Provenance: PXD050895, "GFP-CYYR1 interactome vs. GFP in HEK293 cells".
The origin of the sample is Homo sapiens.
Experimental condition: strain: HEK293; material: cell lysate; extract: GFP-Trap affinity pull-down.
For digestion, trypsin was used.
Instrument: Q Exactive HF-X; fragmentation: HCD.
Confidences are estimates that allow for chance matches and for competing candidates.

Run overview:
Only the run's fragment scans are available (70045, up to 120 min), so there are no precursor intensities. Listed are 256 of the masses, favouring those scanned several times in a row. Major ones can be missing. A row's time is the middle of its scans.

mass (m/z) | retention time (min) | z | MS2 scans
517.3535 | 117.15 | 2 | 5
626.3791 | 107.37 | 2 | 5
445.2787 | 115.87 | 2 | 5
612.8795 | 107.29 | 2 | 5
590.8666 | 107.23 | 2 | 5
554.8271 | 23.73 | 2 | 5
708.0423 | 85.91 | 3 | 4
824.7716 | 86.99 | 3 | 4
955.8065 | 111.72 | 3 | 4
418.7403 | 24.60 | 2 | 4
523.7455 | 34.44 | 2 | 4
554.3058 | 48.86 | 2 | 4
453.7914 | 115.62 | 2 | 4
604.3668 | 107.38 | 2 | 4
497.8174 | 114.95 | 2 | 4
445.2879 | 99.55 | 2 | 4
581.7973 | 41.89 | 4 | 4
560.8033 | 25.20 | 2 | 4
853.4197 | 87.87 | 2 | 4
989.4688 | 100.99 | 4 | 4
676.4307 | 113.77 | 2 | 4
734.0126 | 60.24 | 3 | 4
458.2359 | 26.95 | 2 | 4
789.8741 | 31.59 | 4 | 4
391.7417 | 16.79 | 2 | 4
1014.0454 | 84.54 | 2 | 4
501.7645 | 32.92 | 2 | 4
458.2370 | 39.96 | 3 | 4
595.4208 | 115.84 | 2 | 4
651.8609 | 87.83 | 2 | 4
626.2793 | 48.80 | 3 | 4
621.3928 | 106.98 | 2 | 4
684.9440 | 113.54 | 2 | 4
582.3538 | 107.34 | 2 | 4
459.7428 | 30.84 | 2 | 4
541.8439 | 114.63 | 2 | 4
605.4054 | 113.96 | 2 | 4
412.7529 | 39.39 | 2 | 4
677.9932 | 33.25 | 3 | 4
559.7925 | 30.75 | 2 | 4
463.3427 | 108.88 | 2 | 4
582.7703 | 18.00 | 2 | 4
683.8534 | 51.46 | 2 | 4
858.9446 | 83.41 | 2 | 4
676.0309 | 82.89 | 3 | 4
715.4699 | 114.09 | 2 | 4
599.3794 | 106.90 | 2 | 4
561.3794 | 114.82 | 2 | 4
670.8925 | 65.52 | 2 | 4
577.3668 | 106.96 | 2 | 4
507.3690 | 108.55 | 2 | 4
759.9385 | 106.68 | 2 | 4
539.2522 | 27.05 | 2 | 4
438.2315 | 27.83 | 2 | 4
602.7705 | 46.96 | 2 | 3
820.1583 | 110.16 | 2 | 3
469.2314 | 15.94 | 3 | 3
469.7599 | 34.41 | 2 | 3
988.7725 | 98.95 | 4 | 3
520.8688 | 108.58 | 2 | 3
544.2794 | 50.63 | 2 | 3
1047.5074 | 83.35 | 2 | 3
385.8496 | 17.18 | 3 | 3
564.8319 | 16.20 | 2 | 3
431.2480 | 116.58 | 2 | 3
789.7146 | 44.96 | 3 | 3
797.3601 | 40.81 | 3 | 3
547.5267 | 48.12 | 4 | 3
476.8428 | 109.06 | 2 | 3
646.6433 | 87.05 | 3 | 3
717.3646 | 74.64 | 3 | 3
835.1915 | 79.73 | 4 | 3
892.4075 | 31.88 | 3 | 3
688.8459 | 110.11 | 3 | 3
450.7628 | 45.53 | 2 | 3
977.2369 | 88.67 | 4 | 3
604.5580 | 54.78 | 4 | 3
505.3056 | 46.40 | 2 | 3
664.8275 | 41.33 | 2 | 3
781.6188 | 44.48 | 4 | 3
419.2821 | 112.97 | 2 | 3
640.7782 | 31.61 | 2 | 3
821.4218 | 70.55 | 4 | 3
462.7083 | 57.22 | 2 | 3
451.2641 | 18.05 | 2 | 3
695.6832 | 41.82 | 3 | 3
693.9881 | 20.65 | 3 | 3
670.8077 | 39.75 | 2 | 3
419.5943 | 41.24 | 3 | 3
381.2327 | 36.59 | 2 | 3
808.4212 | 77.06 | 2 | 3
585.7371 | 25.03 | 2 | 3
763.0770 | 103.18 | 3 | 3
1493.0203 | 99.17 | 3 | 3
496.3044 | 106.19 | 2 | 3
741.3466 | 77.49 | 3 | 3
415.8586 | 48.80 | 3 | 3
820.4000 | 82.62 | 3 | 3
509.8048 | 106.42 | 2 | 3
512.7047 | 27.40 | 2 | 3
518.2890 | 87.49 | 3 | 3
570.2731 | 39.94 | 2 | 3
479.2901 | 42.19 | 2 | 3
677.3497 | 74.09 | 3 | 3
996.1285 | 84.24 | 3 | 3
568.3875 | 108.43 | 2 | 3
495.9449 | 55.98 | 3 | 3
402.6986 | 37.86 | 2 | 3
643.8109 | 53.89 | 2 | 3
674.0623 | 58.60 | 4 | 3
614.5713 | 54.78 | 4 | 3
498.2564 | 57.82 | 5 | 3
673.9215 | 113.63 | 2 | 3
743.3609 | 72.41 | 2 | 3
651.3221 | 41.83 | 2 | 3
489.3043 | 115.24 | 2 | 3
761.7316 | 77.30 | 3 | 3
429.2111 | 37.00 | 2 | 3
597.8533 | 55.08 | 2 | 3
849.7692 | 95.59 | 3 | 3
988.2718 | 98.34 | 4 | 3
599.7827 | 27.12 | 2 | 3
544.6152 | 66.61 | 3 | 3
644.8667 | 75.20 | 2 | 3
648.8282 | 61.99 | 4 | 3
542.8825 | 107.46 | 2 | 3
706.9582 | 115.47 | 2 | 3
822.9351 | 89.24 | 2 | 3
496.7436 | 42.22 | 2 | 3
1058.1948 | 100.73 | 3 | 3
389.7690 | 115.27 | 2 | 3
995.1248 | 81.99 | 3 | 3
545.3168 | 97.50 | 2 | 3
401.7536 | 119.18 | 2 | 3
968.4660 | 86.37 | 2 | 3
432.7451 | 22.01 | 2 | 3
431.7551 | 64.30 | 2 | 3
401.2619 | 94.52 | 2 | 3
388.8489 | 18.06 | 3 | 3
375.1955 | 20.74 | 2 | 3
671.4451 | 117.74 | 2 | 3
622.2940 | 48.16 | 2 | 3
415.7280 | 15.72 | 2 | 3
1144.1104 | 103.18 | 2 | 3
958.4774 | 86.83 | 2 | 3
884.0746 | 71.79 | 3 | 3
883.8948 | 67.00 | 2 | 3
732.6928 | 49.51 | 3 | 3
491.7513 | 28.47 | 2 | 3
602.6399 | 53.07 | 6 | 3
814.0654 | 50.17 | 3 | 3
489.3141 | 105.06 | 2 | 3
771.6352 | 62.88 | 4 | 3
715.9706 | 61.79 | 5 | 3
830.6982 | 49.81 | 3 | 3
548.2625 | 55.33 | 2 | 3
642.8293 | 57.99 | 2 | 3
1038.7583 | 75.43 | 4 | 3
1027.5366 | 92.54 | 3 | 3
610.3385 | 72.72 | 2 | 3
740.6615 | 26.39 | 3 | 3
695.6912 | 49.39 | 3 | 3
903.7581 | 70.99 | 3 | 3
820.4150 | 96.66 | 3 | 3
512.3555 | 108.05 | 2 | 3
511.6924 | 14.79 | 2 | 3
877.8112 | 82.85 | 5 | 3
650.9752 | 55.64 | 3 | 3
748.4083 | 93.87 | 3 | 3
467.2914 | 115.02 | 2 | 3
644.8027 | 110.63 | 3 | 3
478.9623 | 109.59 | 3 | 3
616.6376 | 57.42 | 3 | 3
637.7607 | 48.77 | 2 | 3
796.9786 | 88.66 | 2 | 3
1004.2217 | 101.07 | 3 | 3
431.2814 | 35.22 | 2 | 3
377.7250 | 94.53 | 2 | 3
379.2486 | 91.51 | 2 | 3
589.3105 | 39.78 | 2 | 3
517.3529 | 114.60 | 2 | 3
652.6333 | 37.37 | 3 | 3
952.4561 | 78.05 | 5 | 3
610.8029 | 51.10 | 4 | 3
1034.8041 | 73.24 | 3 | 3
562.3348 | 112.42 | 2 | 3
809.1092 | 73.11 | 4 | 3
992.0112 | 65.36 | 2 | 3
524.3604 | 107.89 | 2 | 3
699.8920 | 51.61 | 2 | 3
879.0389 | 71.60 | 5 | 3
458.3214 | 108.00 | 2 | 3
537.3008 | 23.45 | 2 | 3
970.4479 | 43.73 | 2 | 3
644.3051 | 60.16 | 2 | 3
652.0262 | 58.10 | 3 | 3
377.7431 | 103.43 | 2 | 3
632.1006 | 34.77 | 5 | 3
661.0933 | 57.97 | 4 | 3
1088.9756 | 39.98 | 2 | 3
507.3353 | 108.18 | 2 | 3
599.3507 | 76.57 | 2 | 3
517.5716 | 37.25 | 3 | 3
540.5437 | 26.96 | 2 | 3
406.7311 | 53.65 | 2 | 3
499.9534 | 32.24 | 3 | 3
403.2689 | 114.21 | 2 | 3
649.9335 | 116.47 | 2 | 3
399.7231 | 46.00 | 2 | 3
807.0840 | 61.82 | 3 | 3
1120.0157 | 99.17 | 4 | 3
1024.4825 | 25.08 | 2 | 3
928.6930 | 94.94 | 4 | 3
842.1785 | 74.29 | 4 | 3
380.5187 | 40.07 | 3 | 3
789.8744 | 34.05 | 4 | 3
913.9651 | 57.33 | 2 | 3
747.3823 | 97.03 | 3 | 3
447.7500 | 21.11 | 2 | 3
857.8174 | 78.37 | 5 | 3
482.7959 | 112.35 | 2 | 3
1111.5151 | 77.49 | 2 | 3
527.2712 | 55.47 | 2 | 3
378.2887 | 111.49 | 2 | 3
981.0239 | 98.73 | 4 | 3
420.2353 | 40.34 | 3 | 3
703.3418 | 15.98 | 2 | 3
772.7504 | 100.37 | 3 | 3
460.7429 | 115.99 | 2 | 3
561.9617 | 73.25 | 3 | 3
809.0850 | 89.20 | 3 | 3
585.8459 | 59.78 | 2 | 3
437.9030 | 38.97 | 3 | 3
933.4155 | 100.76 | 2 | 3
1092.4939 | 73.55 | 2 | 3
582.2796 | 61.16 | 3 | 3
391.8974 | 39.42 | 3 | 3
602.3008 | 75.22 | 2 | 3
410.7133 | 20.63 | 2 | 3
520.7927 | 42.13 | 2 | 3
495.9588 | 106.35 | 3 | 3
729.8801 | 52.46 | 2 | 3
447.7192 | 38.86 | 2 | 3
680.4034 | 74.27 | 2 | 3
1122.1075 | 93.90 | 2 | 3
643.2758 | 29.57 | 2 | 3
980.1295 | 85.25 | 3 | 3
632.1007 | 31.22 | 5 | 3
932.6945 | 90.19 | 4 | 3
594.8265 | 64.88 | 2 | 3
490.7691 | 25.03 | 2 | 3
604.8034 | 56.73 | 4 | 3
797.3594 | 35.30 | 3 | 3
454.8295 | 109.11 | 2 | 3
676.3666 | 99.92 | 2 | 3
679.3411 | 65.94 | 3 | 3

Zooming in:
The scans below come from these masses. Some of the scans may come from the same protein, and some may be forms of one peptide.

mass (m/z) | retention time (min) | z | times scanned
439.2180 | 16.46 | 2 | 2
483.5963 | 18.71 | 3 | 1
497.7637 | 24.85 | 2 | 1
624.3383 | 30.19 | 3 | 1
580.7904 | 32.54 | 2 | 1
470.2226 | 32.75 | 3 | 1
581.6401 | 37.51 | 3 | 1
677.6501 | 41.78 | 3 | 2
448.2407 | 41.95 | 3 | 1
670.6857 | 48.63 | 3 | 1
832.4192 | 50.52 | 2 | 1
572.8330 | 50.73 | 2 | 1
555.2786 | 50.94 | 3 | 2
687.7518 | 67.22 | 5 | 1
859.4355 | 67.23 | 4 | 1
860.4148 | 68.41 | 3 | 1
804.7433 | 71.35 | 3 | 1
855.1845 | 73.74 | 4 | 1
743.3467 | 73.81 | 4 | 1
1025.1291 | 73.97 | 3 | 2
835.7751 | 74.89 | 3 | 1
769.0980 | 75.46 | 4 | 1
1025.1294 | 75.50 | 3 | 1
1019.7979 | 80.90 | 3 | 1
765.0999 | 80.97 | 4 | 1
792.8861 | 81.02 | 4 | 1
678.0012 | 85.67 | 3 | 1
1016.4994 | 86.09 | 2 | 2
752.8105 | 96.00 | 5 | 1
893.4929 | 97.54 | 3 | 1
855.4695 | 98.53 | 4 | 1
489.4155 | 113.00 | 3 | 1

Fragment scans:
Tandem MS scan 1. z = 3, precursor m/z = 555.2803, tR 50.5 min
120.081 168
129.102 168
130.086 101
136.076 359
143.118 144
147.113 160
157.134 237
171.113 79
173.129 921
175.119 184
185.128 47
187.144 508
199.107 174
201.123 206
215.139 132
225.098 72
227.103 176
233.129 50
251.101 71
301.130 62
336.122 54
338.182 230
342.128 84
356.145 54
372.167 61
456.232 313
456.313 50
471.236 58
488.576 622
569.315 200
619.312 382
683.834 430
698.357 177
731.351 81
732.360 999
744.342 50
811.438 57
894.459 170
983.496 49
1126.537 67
Putative IDs: {"SLPEEVVRETGEYR": 0.90}
Identified fragments:
732.360  y12^2
173.129  a2
488.576  y12^3
683.834  y11^2
619.312  y10^2
136.076  imm. Y
338.182  y2
201.123  b2
175.119  y1
227.103  int PE
199.107  int PE-CO
356.145  int PEE
Likely co-fragmented peptide: VAYHPYPEDYGDIEIGSHR, charge 4, m/z 555.26; its peaks: b2 171.113, y4 456.232, b4 471.236, y5 569.315, y6 698.357, b6 731.351, y7 811.438, y9 983.496

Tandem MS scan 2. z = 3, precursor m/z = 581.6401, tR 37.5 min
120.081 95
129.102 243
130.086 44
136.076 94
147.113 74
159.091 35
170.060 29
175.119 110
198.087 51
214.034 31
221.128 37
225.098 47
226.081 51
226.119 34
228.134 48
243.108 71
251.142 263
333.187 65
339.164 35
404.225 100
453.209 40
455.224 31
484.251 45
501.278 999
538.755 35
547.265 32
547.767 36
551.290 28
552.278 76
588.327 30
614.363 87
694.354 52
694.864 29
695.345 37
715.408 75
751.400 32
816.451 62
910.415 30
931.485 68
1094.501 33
Putative IDs: {"QNLNVDKDTTLPASAR": 0.99}
Identified fragments:
501.278  y5
251.142  y5^2
175.119  y1
404.225  y4
614.363  y6
552.278  b5-NH3
715.408  y7
243.108  b2
931.485  y9
333.187  y3
816.451  y8
694.354  y13^2
226.081  b2-NH3
228.134  int NL
225.098  b2-H2O
484.251  y5-NH3
453.209  b4-NH3
339.164  b3-NH3
455.224  b8-H2O^2
910.415  b8-NH3
551.290  b5-H2O

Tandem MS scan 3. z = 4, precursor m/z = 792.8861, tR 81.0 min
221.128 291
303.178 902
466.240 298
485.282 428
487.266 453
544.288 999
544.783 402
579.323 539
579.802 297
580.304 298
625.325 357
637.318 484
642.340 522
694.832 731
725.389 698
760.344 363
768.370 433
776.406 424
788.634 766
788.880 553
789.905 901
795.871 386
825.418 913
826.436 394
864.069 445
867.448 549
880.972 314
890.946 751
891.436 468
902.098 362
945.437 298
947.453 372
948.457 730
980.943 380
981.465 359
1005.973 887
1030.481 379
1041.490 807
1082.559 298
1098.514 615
Putative IDs: {"VGATHIVTGHNADDMAETVLMNFLRGDAGR": 0.90}
Identified fragments:
544.288  b11^2
825.418  y15^2
303.178  y3
789.905  y14^2
1005.973  y18^2
1041.490  y19^2
788.634  precursor-NH3^4
890.946  y16^2
694.832  b14^2
948.457  y17^2
725.389  y13^2
1098.514  y20^2
788.880  precursor-NH3^4 13C
579.323  b6
637.318  b13^2
487.266  b10^2
864.069  y24^3
795.871  b16^2
947.453  y26^3
760.344  b15^2
625.325  y11^2
580.304  b12^2 13C
466.240  b5
579.802  b12^2

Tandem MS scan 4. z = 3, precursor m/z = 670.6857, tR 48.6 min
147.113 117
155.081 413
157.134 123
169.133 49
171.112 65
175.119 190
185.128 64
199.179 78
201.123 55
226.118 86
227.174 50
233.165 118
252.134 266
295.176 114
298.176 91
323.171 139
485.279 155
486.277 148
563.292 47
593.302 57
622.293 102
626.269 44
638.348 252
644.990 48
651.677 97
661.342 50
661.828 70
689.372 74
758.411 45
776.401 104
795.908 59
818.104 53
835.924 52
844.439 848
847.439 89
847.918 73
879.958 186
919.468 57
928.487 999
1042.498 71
Putative IDs: {"GPPAPSSSLPIRQEPSSFR": 0.90}
Identified fragments:
928.487  y17^2
844.439  y15^2
155.081  b2
252.134  b3
175.119  y1
879.958  y16^2
323.171  b4
295.176  a4
651.677  y18^3
298.176  int SLP
795.908  y14^2
593.302  y5
201.123  int SL
835.924  b17-H2O^2

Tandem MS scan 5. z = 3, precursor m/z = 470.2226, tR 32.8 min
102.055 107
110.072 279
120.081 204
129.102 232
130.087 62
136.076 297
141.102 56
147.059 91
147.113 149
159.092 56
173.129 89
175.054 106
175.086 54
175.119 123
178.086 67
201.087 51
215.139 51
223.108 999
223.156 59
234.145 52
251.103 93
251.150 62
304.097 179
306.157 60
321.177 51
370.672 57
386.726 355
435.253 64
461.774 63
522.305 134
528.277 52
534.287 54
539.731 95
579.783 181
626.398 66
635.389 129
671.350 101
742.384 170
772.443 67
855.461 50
Putative IDs: {"SYCAEIAHNVSSK": 0.99}
Identified fragments:
223.108  a2
136.076  imm. Y
110.072  imm. H
129.102  y1-H2O
579.783  y11^2
304.097  int CAE
742.384  y7
147.113  y1
102.055  imm. E
175.054  int CA
671.350  y6
251.103  b2
147.059  int CA-CO
130.087  y1-NH3
534.287  y5
234.145  y2
528.277  y10^2
201.087  int AE
321.177  y3
855.461  y8
Likely co-fragmented peptide: APHLAYLR, charge 2, m/z 470.77; its peaks: y1 175.119, b3 306.157, y4 522.305, y5 635.389, y6 772.443

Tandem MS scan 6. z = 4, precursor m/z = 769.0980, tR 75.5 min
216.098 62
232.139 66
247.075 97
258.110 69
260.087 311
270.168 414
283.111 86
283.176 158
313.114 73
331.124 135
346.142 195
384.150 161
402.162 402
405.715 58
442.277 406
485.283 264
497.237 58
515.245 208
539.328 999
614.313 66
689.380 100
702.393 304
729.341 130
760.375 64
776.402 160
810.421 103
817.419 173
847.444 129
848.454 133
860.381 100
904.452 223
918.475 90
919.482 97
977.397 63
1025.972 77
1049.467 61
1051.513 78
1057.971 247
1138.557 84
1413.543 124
Putative IDs: {"SGDAAIVDMVPGKPM[+15.9949]C[+119.0041]VESFSDYPPLGR": 0.75, "SGDAAIVDMVP[+15.9949]GKPMC[+119.0041]VESFSDYPPLGR": 0.05, "none of these": 0.20}
These differ only in where the modification sits.
Identified fragments for the leading candidate:
539.328  y5
270.168  y5^2
442.277  y4
402.162  b5
260.087  b3
702.393  y6
1057.971  y18^2
904.452  y8
515.245  b6
346.142  int VDM
817.419  y7
384.150  b5-H2O
283.176  int PGK
331.124  b4
729.341  b8
860.381  b9
247.075  int DM
1138.557  y10
1051.513  y9
1025.972  y18-CH4SO^2
313.114  b4-H2O
258.110  int DAA
232.139  y2
614.313  b7
497.237  b6-H2O

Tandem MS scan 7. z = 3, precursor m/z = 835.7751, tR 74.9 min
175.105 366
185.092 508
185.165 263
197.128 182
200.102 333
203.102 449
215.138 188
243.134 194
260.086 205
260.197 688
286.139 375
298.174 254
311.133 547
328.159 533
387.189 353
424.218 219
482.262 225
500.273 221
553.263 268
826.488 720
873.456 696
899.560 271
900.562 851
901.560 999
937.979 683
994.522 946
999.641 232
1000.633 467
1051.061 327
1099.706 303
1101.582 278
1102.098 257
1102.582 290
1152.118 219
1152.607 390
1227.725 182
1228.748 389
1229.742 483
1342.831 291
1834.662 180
Putative IDs: {"TTTTLIEPIRLGGISSTEEMDLK": 0.90}
Identified fragments:
994.522  y18^2
873.456  y16^2
260.197  y2
937.979  y17^2
185.092  b2-H2O
203.102  b2
286.139  b3-H2O
175.105  a2
387.189  b4-H2O
1051.061  y19^2
1101.582  y20^2
500.273  b5-H2O
1152.118  y21^2

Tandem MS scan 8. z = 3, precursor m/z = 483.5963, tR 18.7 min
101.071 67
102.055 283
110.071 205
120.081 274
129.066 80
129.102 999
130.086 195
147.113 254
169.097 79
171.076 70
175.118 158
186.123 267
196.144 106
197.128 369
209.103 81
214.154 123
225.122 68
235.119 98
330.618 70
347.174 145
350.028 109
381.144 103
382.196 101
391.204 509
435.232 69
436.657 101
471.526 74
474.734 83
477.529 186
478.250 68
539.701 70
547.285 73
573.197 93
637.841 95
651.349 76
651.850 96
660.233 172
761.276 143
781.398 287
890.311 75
Putative IDs: {"FIRHQSDRYVK": 0.60, "none of these": 0.40}
Identified fragments:
129.102  y1-H2O
120.081  imm. F
147.113  y1
110.071  imm. H
130.086  y1-NH3
651.850  b10^2
651.349  y10^2
101.071  imm. Q

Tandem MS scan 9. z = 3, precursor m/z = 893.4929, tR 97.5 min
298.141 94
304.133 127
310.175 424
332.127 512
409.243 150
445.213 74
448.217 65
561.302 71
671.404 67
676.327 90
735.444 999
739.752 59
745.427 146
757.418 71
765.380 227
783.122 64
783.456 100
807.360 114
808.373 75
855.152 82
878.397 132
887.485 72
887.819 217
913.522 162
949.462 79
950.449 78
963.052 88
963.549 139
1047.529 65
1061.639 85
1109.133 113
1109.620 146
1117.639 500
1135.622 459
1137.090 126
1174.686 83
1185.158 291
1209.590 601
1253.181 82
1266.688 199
Putative IDs: {"DCILPPTRPTDKPLRLPLQDVYK": 0.90}
Identified fragments:
735.444  y12^2
1209.590  b11
332.127  b3
1117.639  y19^2
1135.622  b20^2
310.175  y2
1185.158  b21^2
887.819  precursor-NH3^3
1266.688  b22^2
409.243  y3
304.133  a3
1109.133  y19-NH3^2
783.456  y20^3 13C
855.152  y22^3
445.213  b4
887.485  precursor-H2O^3
671.404  y11^2
783.122  y20^3

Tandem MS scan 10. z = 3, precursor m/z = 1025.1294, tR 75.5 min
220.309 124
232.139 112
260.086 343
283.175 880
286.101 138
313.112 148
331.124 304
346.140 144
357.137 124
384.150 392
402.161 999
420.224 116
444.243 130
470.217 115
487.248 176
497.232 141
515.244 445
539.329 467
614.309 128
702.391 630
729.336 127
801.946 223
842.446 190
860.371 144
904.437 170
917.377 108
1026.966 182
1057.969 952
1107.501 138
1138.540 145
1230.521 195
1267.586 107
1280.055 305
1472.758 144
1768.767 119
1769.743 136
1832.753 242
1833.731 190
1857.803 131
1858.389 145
Putative IDs: {"SGDAAIVDMVPGKPM[+15.9949]C[+119.0041]VESFSDYPPLGR": 0.85, "none of these": 0.15}
Identified fragments:
402.161  b5
1057.969  y18^2
283.175  int PGK
702.391  y6
539.329  y5
515.244  b6
384.150  b5-H2O
260.086  b3
1280.055  y22^2
331.124  b4
1832.753  y15
1230.521  y21^2
487.248  a6
904.437  y8
313.112  b4-H2O
1138.540  y10
346.140  int VDM
860.371  b9
497.232  b6-H2O
1107.501  y19^2
614.309  b7
729.336  b8
232.139  y2
1267.586  y11

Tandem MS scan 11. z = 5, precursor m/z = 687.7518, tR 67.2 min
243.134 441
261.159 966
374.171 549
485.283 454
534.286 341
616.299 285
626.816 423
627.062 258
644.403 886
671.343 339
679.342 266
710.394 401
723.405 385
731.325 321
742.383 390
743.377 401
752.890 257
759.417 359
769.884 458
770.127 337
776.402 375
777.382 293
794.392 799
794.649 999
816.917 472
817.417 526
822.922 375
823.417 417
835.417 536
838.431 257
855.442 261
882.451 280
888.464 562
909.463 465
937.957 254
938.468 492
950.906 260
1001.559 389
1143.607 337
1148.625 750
Compared with scan 5, the neutral mass is about 2026.08 Da heavier. Recurring here: scan 5's y5, y6 and y7.
Putative IDs: {"FLVHNVKELEVLLM[+15.9949]CNKSYCAEIAHNVSSK": 0.60, "none of these": 0.40}
Identified fragments:
261.159  b2
710.394  b6
742.383  y7
534.286  y5
671.343  y6
838.431  y8-NH3

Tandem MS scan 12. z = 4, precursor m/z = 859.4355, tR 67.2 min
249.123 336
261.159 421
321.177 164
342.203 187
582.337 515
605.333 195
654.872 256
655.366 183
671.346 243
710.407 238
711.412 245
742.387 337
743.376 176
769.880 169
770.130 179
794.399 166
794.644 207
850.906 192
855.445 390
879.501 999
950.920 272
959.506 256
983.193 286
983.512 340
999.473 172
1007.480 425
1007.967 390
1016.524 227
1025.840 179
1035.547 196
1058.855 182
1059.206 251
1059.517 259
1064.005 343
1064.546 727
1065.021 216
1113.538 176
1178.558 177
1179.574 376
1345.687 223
Compared with scan 5, this peptide measures about 2026.07 Da heavier. The peaks in common include scan 5's y3, y6 and y7.
Putative IDs: {"FLVHNVKELEVLLM[+15.9949]CNKSYCAEIAHNVSSK": 0.90}
Identified fragments:
261.159  b2
1064.005  y19^2
742.387  y7
950.920  y17^2
654.872  b11^2
711.412  b12^2
671.346  y6
710.407  b6
794.644  y28^4 13C
605.333  b10^2
342.203  int LEV
1058.855  y28^3
1025.840  y27^3
1113.538  y20^2
794.399  y28^4
321.177  y3

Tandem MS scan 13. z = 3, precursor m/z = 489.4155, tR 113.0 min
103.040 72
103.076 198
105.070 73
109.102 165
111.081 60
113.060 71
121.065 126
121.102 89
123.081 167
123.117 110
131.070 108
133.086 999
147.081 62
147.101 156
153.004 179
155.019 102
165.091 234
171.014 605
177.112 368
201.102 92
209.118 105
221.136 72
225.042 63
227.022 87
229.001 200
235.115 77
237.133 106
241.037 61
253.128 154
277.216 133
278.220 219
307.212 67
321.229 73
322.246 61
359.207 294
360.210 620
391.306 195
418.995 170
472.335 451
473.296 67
Putative IDs: no reliable match

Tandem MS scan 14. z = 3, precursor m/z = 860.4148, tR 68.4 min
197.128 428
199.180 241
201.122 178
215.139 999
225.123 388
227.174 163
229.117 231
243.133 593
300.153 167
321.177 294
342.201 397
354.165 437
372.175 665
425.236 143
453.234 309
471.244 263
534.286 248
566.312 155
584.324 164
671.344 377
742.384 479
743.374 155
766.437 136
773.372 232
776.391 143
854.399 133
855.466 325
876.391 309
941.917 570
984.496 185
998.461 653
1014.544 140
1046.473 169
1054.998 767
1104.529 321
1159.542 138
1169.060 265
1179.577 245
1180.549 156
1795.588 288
Relative to scan 12, the neutral mass is about 855.49 Da lighter. Recurring here: that scan's y3, y6 and y7.
Putative IDs: {"ELEVLLM[+15.9949]CNKS[-18.0106]YCAEIAHNVSSK": 0.70, "ELEVLLM[+15.9949]CNKSYCAE[-18.0106]IAHNVSSK": 0.10, "none of these": 0.20}
These differ only in where the modification sits.
Identified fragments for the leading candidate:
215.139  a2
1054.998  y19^2
372.175  b3
998.461  y18^2
243.133  b2
941.917  y17^2
742.384  y7
354.165  b3-H2O
342.201  int LEV
225.123  b2-H2O
671.344  y6
855.466  y8
1104.529  y20^2
453.234  b4-H2O
321.177  y3
1169.060  y21^2
471.244  b4
534.286  y5
199.180  int LL-CO
229.117  int EV
984.496  y9
201.122  int EV-CO
1046.473  y19-NH3^2
584.324  b5
227.174  int LL
566.312  b5-H2O
854.399  precursor-H2O^3

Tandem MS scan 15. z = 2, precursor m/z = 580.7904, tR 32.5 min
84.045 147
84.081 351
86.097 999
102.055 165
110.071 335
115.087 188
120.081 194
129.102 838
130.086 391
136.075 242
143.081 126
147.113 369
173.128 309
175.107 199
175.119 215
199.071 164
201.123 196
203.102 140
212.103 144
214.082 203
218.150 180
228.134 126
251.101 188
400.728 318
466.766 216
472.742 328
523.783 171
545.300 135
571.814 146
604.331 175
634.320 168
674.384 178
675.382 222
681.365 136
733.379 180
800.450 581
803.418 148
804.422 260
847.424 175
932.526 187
Putative IDs: {"LCPNSTGAEIR": 0.99}
Identified fragments:
86.097  imm. L/I
472.742  y9^2
175.119  y1
733.379  y7
847.424  y8
102.055  imm. E
84.045  imm. E-H2O
545.300  y5

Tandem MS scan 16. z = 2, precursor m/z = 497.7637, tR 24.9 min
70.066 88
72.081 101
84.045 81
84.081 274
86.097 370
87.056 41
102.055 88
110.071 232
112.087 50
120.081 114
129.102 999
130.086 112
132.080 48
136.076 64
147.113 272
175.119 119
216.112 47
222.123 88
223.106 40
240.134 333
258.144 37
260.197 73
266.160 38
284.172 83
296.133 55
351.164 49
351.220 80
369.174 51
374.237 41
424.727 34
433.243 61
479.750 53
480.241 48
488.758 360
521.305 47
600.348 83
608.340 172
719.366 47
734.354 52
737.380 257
Putative IDs: {"EKESFNLK": 0.99}
Identified fragments:
129.102  y1-H2O
86.097  imm. L/I
488.758  precursor-H2O^2
240.134  b2-H2O
84.081  imm. K-NH3
147.113  y1
737.380  y6
608.340  y5
120.081  imm. F
130.086  y1-NH3
102.055  a1
84.045  imm. E-H2O
260.197  y2
433.243  y7^2
369.174  b3-H2O
719.366  y6-H2O
521.305  y4
87.056  imm. N
374.237  y3
258.144  b2
424.727  y7-NH3^2

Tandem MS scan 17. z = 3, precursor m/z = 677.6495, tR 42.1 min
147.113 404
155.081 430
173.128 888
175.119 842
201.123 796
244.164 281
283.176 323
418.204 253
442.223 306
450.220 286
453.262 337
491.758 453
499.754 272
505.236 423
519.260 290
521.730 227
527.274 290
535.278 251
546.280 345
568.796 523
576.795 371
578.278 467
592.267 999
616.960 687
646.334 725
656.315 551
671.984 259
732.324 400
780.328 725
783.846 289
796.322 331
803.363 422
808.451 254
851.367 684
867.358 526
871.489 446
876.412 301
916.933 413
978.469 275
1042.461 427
Putative IDs: no confident match

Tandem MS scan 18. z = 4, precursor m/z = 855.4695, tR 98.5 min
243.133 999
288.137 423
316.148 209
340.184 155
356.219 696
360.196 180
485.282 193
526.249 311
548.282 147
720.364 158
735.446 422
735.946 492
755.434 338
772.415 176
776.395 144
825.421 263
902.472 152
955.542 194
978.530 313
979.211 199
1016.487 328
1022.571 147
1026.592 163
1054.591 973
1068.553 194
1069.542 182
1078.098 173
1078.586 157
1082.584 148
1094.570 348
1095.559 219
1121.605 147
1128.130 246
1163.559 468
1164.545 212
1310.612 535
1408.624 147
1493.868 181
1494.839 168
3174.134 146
Putative IDs: {"IEIMPELADSLVPM[+15.9949]EIKPGISLATVSAVLHTK": 0.60, "none of these": 0.40}
Identified fragments:
243.133  b2
1054.591  y20^2
356.219  b3
755.434  y7
526.249  int PELAD
316.148  int DSL
955.542  y9
1493.868  y15
1026.592  y10
340.184  int PEL

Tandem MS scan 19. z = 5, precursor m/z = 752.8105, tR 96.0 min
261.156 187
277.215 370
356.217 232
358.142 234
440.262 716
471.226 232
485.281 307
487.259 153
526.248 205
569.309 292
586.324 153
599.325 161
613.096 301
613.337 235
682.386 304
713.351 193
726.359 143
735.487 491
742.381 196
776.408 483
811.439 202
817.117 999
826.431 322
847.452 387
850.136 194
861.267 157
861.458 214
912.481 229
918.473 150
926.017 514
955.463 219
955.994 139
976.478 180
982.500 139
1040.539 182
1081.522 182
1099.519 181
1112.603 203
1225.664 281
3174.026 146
Putative IDs: {"IEIMPELADSLVPMEIKPGISLATVSAVLHTKDNK": 0.90}
Identified fragments:
817.117  y23^3
926.017  y18^2
826.431  b7
358.142  int MPE
356.217  b3
471.226  int EIMP
526.248  int PELAD
1112.603  y10
742.381  y6
850.136  y24^3
713.351  b6
261.156  y2
1081.522  b10-H2O
487.259  b4

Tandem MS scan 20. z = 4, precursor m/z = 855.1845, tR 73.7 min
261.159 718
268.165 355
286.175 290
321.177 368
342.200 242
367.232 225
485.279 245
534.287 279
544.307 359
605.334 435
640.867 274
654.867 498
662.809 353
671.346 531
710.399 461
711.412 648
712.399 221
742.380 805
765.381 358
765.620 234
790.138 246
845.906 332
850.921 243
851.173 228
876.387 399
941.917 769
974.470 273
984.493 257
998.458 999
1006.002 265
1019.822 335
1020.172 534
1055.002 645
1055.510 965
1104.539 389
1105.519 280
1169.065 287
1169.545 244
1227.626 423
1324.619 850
Putative IDs: {"FLVHNVKELEVLLM[+15.9949]CN[-17.0265]KSYCAEIAHNVSSK": 0.35, "none of these": 0.65}
Identified fragments:
742.380  y7
261.159  b2
711.412  b12^2
1020.172  y27^3
671.346  y6
654.867  b11^2
710.399  b6
605.334  b10^2
321.177  y3
534.287  y5
974.470  y26^3
790.138  y28^4
1169.545  y21^2
850.921  precursor-NH3^4
342.200  int LEV
851.173  precursor-NH3^4 13C

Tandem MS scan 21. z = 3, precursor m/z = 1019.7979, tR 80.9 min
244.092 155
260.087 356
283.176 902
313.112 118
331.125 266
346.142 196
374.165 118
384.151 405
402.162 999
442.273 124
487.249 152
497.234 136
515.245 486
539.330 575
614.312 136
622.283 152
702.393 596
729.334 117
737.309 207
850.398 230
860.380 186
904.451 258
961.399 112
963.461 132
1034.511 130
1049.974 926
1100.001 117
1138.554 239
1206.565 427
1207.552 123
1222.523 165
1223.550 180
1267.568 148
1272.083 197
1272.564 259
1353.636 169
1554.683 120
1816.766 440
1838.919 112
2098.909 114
Relative to scan 10, this peptide measures about 15.99 Da lighter. Shared peaks include that scan's b6, b7, b8, b9, y5, y6, y8 and y10. Moved by the same mass, divided by the ion's charge: scan 10's y15 to 1816.766, y18^2 to 1049.974, y22^2 to 1272.083.
Putative IDs: {"SGDAAIVDMVPGKPMC[+119.0041]VESFSDYPPLGR": 0.80, "none of these": 0.20}
Identified fragments:
402.162  b5
1049.974  y18^2
283.176  int PGK
702.393  y6
539.330  y5
515.245  b6
1816.766  y15
384.151  b5-H2O
260.087  b3
331.125  b4
904.451  y8
1138.554  y10
1272.083  y22^2
346.142  int VDM
860.380  b9
244.092  int GDA
487.249  a6
614.312  b7
497.234  b6-H2O
442.273  y4
374.165  a5
313.112  b4-H2O
729.334  b8

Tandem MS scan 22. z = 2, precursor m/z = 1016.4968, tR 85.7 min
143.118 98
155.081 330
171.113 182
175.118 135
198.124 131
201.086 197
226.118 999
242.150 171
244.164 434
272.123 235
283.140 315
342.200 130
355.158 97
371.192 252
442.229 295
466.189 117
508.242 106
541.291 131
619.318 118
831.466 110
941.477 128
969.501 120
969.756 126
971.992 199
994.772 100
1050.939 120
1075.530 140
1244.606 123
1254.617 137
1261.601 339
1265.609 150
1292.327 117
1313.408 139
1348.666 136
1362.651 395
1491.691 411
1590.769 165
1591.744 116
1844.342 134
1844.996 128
Putative IDs: {"AVAEAVETGEEDVIMEALR": 0.99}
Identified fragments:
1491.691  y13
1362.651  y12
1261.601  y11
442.229  b5
371.192  b4
272.123  int AEA
971.992  y18-H2O^2
201.086  int AE
171.113  b2
242.150  b3
1590.769  y14
1075.530  y9
175.118  y1
541.291  b6
1244.606  y11-NH3
619.318  y5
831.466  y7
143.118  a2

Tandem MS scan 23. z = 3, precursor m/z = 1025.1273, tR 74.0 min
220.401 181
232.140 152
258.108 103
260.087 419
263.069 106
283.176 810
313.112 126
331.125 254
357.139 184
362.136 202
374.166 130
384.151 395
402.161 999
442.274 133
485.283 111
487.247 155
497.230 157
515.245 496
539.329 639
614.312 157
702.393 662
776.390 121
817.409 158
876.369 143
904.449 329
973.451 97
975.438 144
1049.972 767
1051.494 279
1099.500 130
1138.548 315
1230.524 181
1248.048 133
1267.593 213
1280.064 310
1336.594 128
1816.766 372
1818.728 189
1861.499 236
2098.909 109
Same precursor as scan 10, but 2 min earlier. A modification may sit on another residue here, which would move the fragments between the two sites. Recurring here: that scan's y2, y5, y6, y8, y10, y11, y21^2 and y22^2.
Putative IDs: {"SGDAAIVDM[+15.9949]VPGKPMC[+119.0041]VESFSDYPPLGR": 0.85, "none of these": 0.15}
Identified fragments:
402.161  b5
283.176  int PGK
1049.972  y18^2
702.393  y6
539.329  y5
515.245  b6
260.087  b3
384.151  b5-H2O
1816.766  y15
904.449  y8
1138.548  y10
1280.064  y22^2
331.125  b4
1267.593  y11
362.136  int VDM[+15.9949]
1230.524  y21^2
817.409  y7
497.230  b6-H2O
614.312  b7
487.247  a6
232.140  y2
975.438  b10
876.369  b9
442.274  y4
1099.500  y19^2
374.166  a5
1336.594  y23^2
313.112  b4-H2O
2098.909  y18
263.069  int DM[+15.9949]
258.108  int DAA

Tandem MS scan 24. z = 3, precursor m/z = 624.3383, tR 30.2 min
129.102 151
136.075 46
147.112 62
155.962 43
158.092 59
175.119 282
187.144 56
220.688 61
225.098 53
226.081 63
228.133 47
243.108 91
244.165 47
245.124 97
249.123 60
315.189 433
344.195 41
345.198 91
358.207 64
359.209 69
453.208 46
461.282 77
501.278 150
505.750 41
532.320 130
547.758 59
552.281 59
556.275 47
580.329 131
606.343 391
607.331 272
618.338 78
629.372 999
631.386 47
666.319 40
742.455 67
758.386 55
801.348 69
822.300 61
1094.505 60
Compared with scan 2, this peptide measures about 128.09 Da heavier. Shared peaks include that scan's b2. Shifted by that mass, divided by the ion's charge: that scan's y3 to 461.282 (y4 here), y4 to 532.320 (y5 here), y5 to 629.372 (y6 here), y5^2 to 315.189 (y6^2 here), y6 to 742.455 (y7 here).
Putative IDs: {"QNLNVDKDTTLPASARK": 0.90}
Identified fragments:
629.372  y6
315.189  y6^2
129.102  y1-H2O
532.320  y5
243.108  b2
618.338  precursor-H2O^3
461.282  y4
742.455  y7
226.081  b2-NH3
147.112  y1
552.281  b5-NH3
225.098  b2-H2O
228.133  int NL
556.275  b10-H2O^2
453.208  b4-NH3
505.750  b9-H2O^2
666.319  b6-H2O

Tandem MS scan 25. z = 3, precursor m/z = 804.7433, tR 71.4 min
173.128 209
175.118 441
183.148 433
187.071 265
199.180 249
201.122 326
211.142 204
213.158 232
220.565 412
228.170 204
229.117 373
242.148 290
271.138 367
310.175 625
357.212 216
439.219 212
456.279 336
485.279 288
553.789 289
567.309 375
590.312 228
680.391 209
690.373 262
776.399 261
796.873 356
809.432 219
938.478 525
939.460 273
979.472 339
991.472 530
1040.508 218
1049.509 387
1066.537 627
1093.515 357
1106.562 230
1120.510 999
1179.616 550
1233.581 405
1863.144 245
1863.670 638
Putative IDs: {"KVEVYADADEILQEEIKEYK": 0.99}
Identified fragments:
1120.510  b10
1066.537  y8
310.175  y2
1179.616  y9
991.472  b9
938.478  y7
1233.581  b11
1049.509  y8-NH3
567.309  y4
229.117  int VE
456.279  b4
201.122  int VE-CO
242.148  int LQ
187.071  int AD
690.373  b6
590.312  y9^2
809.432  y6
357.212  b3
439.219  y3
680.391  y5
228.170  b2
211.142  b2-NH3

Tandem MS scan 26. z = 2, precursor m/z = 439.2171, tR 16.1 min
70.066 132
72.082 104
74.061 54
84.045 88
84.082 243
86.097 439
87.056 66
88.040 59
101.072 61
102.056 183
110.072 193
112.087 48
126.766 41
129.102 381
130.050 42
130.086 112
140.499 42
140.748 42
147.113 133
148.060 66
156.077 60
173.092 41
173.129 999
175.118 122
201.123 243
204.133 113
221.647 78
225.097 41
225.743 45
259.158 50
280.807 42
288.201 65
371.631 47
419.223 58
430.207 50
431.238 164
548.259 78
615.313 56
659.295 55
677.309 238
Putative IDs: {"SLEESQGK": 0.99}
Identified fragments:
173.129  a2
86.097  imm. L/I
129.102  y1-H2O
201.123  b2
84.082  imm. K-NH3
677.309  y6
102.056  imm. E
147.113  y1
204.133  y2
130.086  y1-NH3
84.045  imm. E-H2O
548.259  y5
101.072  imm. Q
419.223  y4
659.295  y6-H2O
430.207  precursor-H2O^2

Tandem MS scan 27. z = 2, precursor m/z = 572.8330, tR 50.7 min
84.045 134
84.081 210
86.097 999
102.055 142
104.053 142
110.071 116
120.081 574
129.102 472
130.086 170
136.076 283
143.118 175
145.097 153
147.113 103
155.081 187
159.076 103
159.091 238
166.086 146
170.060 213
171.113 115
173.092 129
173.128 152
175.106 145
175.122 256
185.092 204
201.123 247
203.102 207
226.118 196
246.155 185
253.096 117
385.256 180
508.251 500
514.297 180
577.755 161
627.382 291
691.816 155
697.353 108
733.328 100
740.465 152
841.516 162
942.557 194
Putative IDs: {"TTTTLIEPIR": 0.99}
Identified fragments:
86.097  imm. L/I
627.382  y5
175.122  y1
203.102  b2
185.092  b2-H2O
942.557  y8
514.297  y4
385.256  y3
841.516  y7
740.465  y6
175.106  a2
102.055  imm. E
84.045  imm. E-H2O

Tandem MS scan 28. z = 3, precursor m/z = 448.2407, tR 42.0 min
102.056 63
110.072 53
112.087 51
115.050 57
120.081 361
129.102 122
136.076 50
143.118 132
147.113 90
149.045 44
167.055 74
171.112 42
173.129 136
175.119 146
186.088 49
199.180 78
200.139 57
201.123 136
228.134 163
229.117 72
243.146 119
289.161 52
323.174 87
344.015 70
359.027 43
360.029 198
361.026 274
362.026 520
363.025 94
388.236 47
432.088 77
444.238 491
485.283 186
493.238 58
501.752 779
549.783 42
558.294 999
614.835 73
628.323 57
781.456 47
Putative IDs: {"GGIIDLEAERNR": 0.99}
Identified fragments:
558.294  y9^2
501.752  y8^2
444.238  y7^2
228.134  b3
175.119  y1
201.123  int ID-CO
143.118  int GI-CO
323.174  y5^2
614.835  y10^2
229.117  int ID
102.056  imm. E
493.238  y8-NH3^2
115.050  b2
200.139  a3
289.161  y2
112.087  imm. R-NH3
171.112  int GI
549.783  y9-NH3^2

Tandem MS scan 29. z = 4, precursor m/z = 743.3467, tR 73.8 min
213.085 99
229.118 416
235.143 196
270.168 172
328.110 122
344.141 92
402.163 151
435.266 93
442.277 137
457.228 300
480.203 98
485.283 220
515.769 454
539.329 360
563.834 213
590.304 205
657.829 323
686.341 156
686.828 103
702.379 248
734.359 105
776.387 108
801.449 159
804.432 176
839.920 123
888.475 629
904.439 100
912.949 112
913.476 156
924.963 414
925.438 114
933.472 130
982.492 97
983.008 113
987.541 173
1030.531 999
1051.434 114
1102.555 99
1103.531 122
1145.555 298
Relative to scan 23, the neutral mass is about 103.00 Da lighter. Shared peaks include scan 23's b5, y4 and y5.
Putative IDs: {"SGDAAIVDM[+15.9949]VPGKPM[+15.9949]CVESFSDYPPLGR": 0.60, "none of these": 0.40}
Identified fragments:
539.329  y5
270.168  y5^2
402.163  b5
442.277  y4
Likely co-fragmented peptide: LDIDPETITWQR, charge 2, m/z 743.88; its peaks: b2 229.118, b4 457.228, y4 590.304, y6 804.432, y7 933.472, y8 1030.531, y9 1145.555

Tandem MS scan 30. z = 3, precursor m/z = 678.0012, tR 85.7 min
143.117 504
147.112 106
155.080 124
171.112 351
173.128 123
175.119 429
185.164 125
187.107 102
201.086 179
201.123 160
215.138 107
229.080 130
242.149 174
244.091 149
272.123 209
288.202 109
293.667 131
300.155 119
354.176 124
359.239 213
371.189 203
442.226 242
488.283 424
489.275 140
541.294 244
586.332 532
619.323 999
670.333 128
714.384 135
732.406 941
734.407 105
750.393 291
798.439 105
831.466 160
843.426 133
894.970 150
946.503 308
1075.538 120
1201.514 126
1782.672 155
The same neutral mass as scan 22, in a different charge state and at about the same time. The peaks in common include that scan's b3, b4, b5, b6, y1, y5, y7 and y9.
Putative IDs: {"AVAEAVETGEEDVIMEALR": 0.99}
Identified fragments:
619.323  y5
732.406  y6
143.117  a2
175.119  y1
488.283  y4
171.112  b2
946.503  y8
541.294  b6
442.226  b5
359.239  y3
272.123  int AEA
371.189  b4
201.086  int AE
242.149  b3
831.466  y7
714.384  y6-H2O
670.333  b7
1201.514  b12
1075.538  y9
300.155  int VAE
288.202  y2

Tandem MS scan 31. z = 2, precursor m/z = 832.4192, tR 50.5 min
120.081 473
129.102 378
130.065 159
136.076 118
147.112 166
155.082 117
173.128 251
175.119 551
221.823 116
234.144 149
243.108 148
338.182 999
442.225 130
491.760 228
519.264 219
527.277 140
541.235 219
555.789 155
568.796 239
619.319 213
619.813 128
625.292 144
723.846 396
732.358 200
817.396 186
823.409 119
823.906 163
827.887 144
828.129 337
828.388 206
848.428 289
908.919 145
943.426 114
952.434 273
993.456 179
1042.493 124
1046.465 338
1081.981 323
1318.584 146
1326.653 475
The same neutral mass as scan 1, in a different charge state and at about the same time. The peaks in common include scan 1's y1, y2 and y12^2.
Putative IDs: {"SLPEEVVRETGEYR": 0.90}
Identified fragments:
338.182  y2
175.119  y1
1326.653  b12
723.846  y12-NH3^2
173.128  a2
732.358  y12^2
823.906  precursor-NH3^2
625.292  y5
823.409  precursor-H2O^2
136.076  imm. Y

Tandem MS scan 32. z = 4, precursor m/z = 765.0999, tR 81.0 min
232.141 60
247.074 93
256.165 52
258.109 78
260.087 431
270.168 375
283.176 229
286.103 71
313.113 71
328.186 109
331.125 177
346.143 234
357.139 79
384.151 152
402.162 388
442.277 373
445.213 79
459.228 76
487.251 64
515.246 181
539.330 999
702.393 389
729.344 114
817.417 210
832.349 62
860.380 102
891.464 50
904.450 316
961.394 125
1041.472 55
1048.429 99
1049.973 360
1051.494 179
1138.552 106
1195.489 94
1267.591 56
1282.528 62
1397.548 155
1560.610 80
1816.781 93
Relative to scan 23, the neutral mass is about 15.99 Da lighter. Shared peaks include scan 23's y5, y6, y7, y8, y10, y11, y15 and y18^2. Shifted by that mass: scan 23's b9 to 860.380.
Putative IDs: {"SGDAAIVDMVPGKPMC[+119.0041]VESFSDYPPLGR": 0.80, "none of these": 0.20}
Identified fragments:
539.330  y5
260.087  b3
702.393  y6
402.162  b5
270.168  y5^2
442.277  y4
1049.973  y18^2
904.450  y8
346.143  int VDM
283.176  int PGK
817.417  y7
515.246  b6
331.125  b4
384.151  b5-H2O
729.344  b8
328.186  int IVD
1138.552  y10
860.380  b9
247.074  int DM
1816.781  y15
445.213  int VDMV
258.109  int DAA
459.228  int IVDM
313.113  b4-H2O
487.251  a6
232.141  y2
1267.591  y11
256.165  int AAI

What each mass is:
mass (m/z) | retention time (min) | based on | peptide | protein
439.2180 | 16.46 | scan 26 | SLEESQGK | HMMR
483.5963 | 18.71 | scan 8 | FIRHQSDRYVK (uncertain) | RPL32, if the peptide is right
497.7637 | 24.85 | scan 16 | EKESFNLK | RNF40
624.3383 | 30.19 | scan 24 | QNLNVDKDTTLPASARK | HMMR
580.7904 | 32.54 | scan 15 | LCPNSTGAEIR | PSMC2
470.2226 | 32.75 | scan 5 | SYCAEIAHNVSSK | RPL32
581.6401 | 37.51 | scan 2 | QNLNVDKDTTLPASAR | HMMR
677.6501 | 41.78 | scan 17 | unlabelled | -
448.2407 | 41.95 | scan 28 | GGIIDLEAERNR | RNF25
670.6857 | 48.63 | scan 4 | GPPAPSSSLPIRQEPSSFR | CTDP1
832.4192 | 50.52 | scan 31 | SLPEEVVRETGEYR | RNF40
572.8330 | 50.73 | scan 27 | TTTTLIEPIR | RNF40
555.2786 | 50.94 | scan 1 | SLPEEVVRETGEYR | RNF40
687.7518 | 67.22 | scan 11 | FLVHNVKELEVLLM[+15.9949]CNKSYCAEIAHNVSSK (uncertain) | RPL32, if the peptide is right
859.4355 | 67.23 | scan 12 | FLVHNVKELEVLLM[+15.9949]CNKSYCAEIAHNVSSK | RPL32
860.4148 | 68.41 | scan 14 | ELEVLLM[+15.9949]CNKS[-18.0106]YCAEIAHNVSSK (uncertain) | RPL32, if the peptide is right
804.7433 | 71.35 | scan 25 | KVEVYADADEILQEEIKEYK | RNF40
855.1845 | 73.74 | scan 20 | FLVHNVKELEVLLM[+15.9949]CN[-17.0265]KSYCAEIAHNVSSK (only a guess) | RPL32, if the peptide is right
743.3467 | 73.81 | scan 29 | SGDAAIVDM[+15.9949]VPGKPM[+15.9949]CVESFSDYPPLGR (uncertain) | EEF1A1 (or a close relative), if the peptide is right
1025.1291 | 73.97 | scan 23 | SGDAAIVDM[+15.9949]VPGKPMC[+119.0041]VESFSDYPPLGR | EEF1A1 (or a close relative)
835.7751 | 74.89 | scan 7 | TTTTLIEPIRLGGISSTEEMDLK | RNF40
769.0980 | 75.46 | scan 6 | SGDAAIVDMVPGKPM[+15.9949]C[+119.0041]VESFSDYPPLGR (uncertain) | EEF1A1 (or a close relative), if the peptide is right
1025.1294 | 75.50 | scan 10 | SGDAAIVDMVPGKPM[+15.9949]C[+119.0041]VESFSDYPPLGR | EEF1A1 (or a close relative)
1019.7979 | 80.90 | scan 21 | SGDAAIVDMVPGKPMC[+119.0041]VESFSDYPPLGR (uncertain) | EEF1A1 (or a close relative), if the peptide is right
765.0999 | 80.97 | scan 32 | SGDAAIVDMVPGKPMC[+119.0041]VESFSDYPPLGR (uncertain) | EEF1A1 (or a close relative), if the peptide is right
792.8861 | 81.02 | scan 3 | VGATHIVTGHNADDMAETVLMNFLRGDAGR | CTU1
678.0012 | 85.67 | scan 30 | AVAEAVETGEEDVIMEALR | RIC8A
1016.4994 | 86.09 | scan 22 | AVAEAVETGEEDVIMEALR | RIC8A
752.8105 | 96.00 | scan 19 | IEIMPELADSLVPMEIKPGISLATVSAVLHTKDNK | INTS9
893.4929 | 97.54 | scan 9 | DCILPPTRPTDKPLRLPLQDVYK | EEF1A1 (or a close relative)
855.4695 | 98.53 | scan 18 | IEIMPELADSLVPM[+15.9949]EIKPGISLATVSAVLHTK (uncertain) | INTS9, if the peptide is right
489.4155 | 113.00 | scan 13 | unlabelled | -

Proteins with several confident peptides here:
- Scans 1, 7, 16, 25, 27 and 31: 5 peptides of E3 ubiquitin-protein ligase BRE1B (RNF40, O75150). These scans cover residues 28-50, 376-389, 899-906 and 924-943 of its 1001 residues.
- Scans 2, 24 and 26: 3 peptides of Hyaluronan mediated motility receptor (HMMR, O75330). These scans cover residues 52-68 and 201-208 of its 724 residues.
- Scans 5 and 12: 2 peptides of Large ribosomal subunit protein eL32 (RPL32, P62910). These scans cover residues 77-106 of its 135 residues. Scans 8, 11, 14 and 20 may belong here too.
- Scans 9, 10 and 23: 2 peptides of Elongation factor 1-alpha 1 (EEF1A1, P68104). These scans cover residues 233-255 and 396-423 of its 462 residues. Each could also come from a close relative. Scans 6, 21, 29 and 32 may belong here too.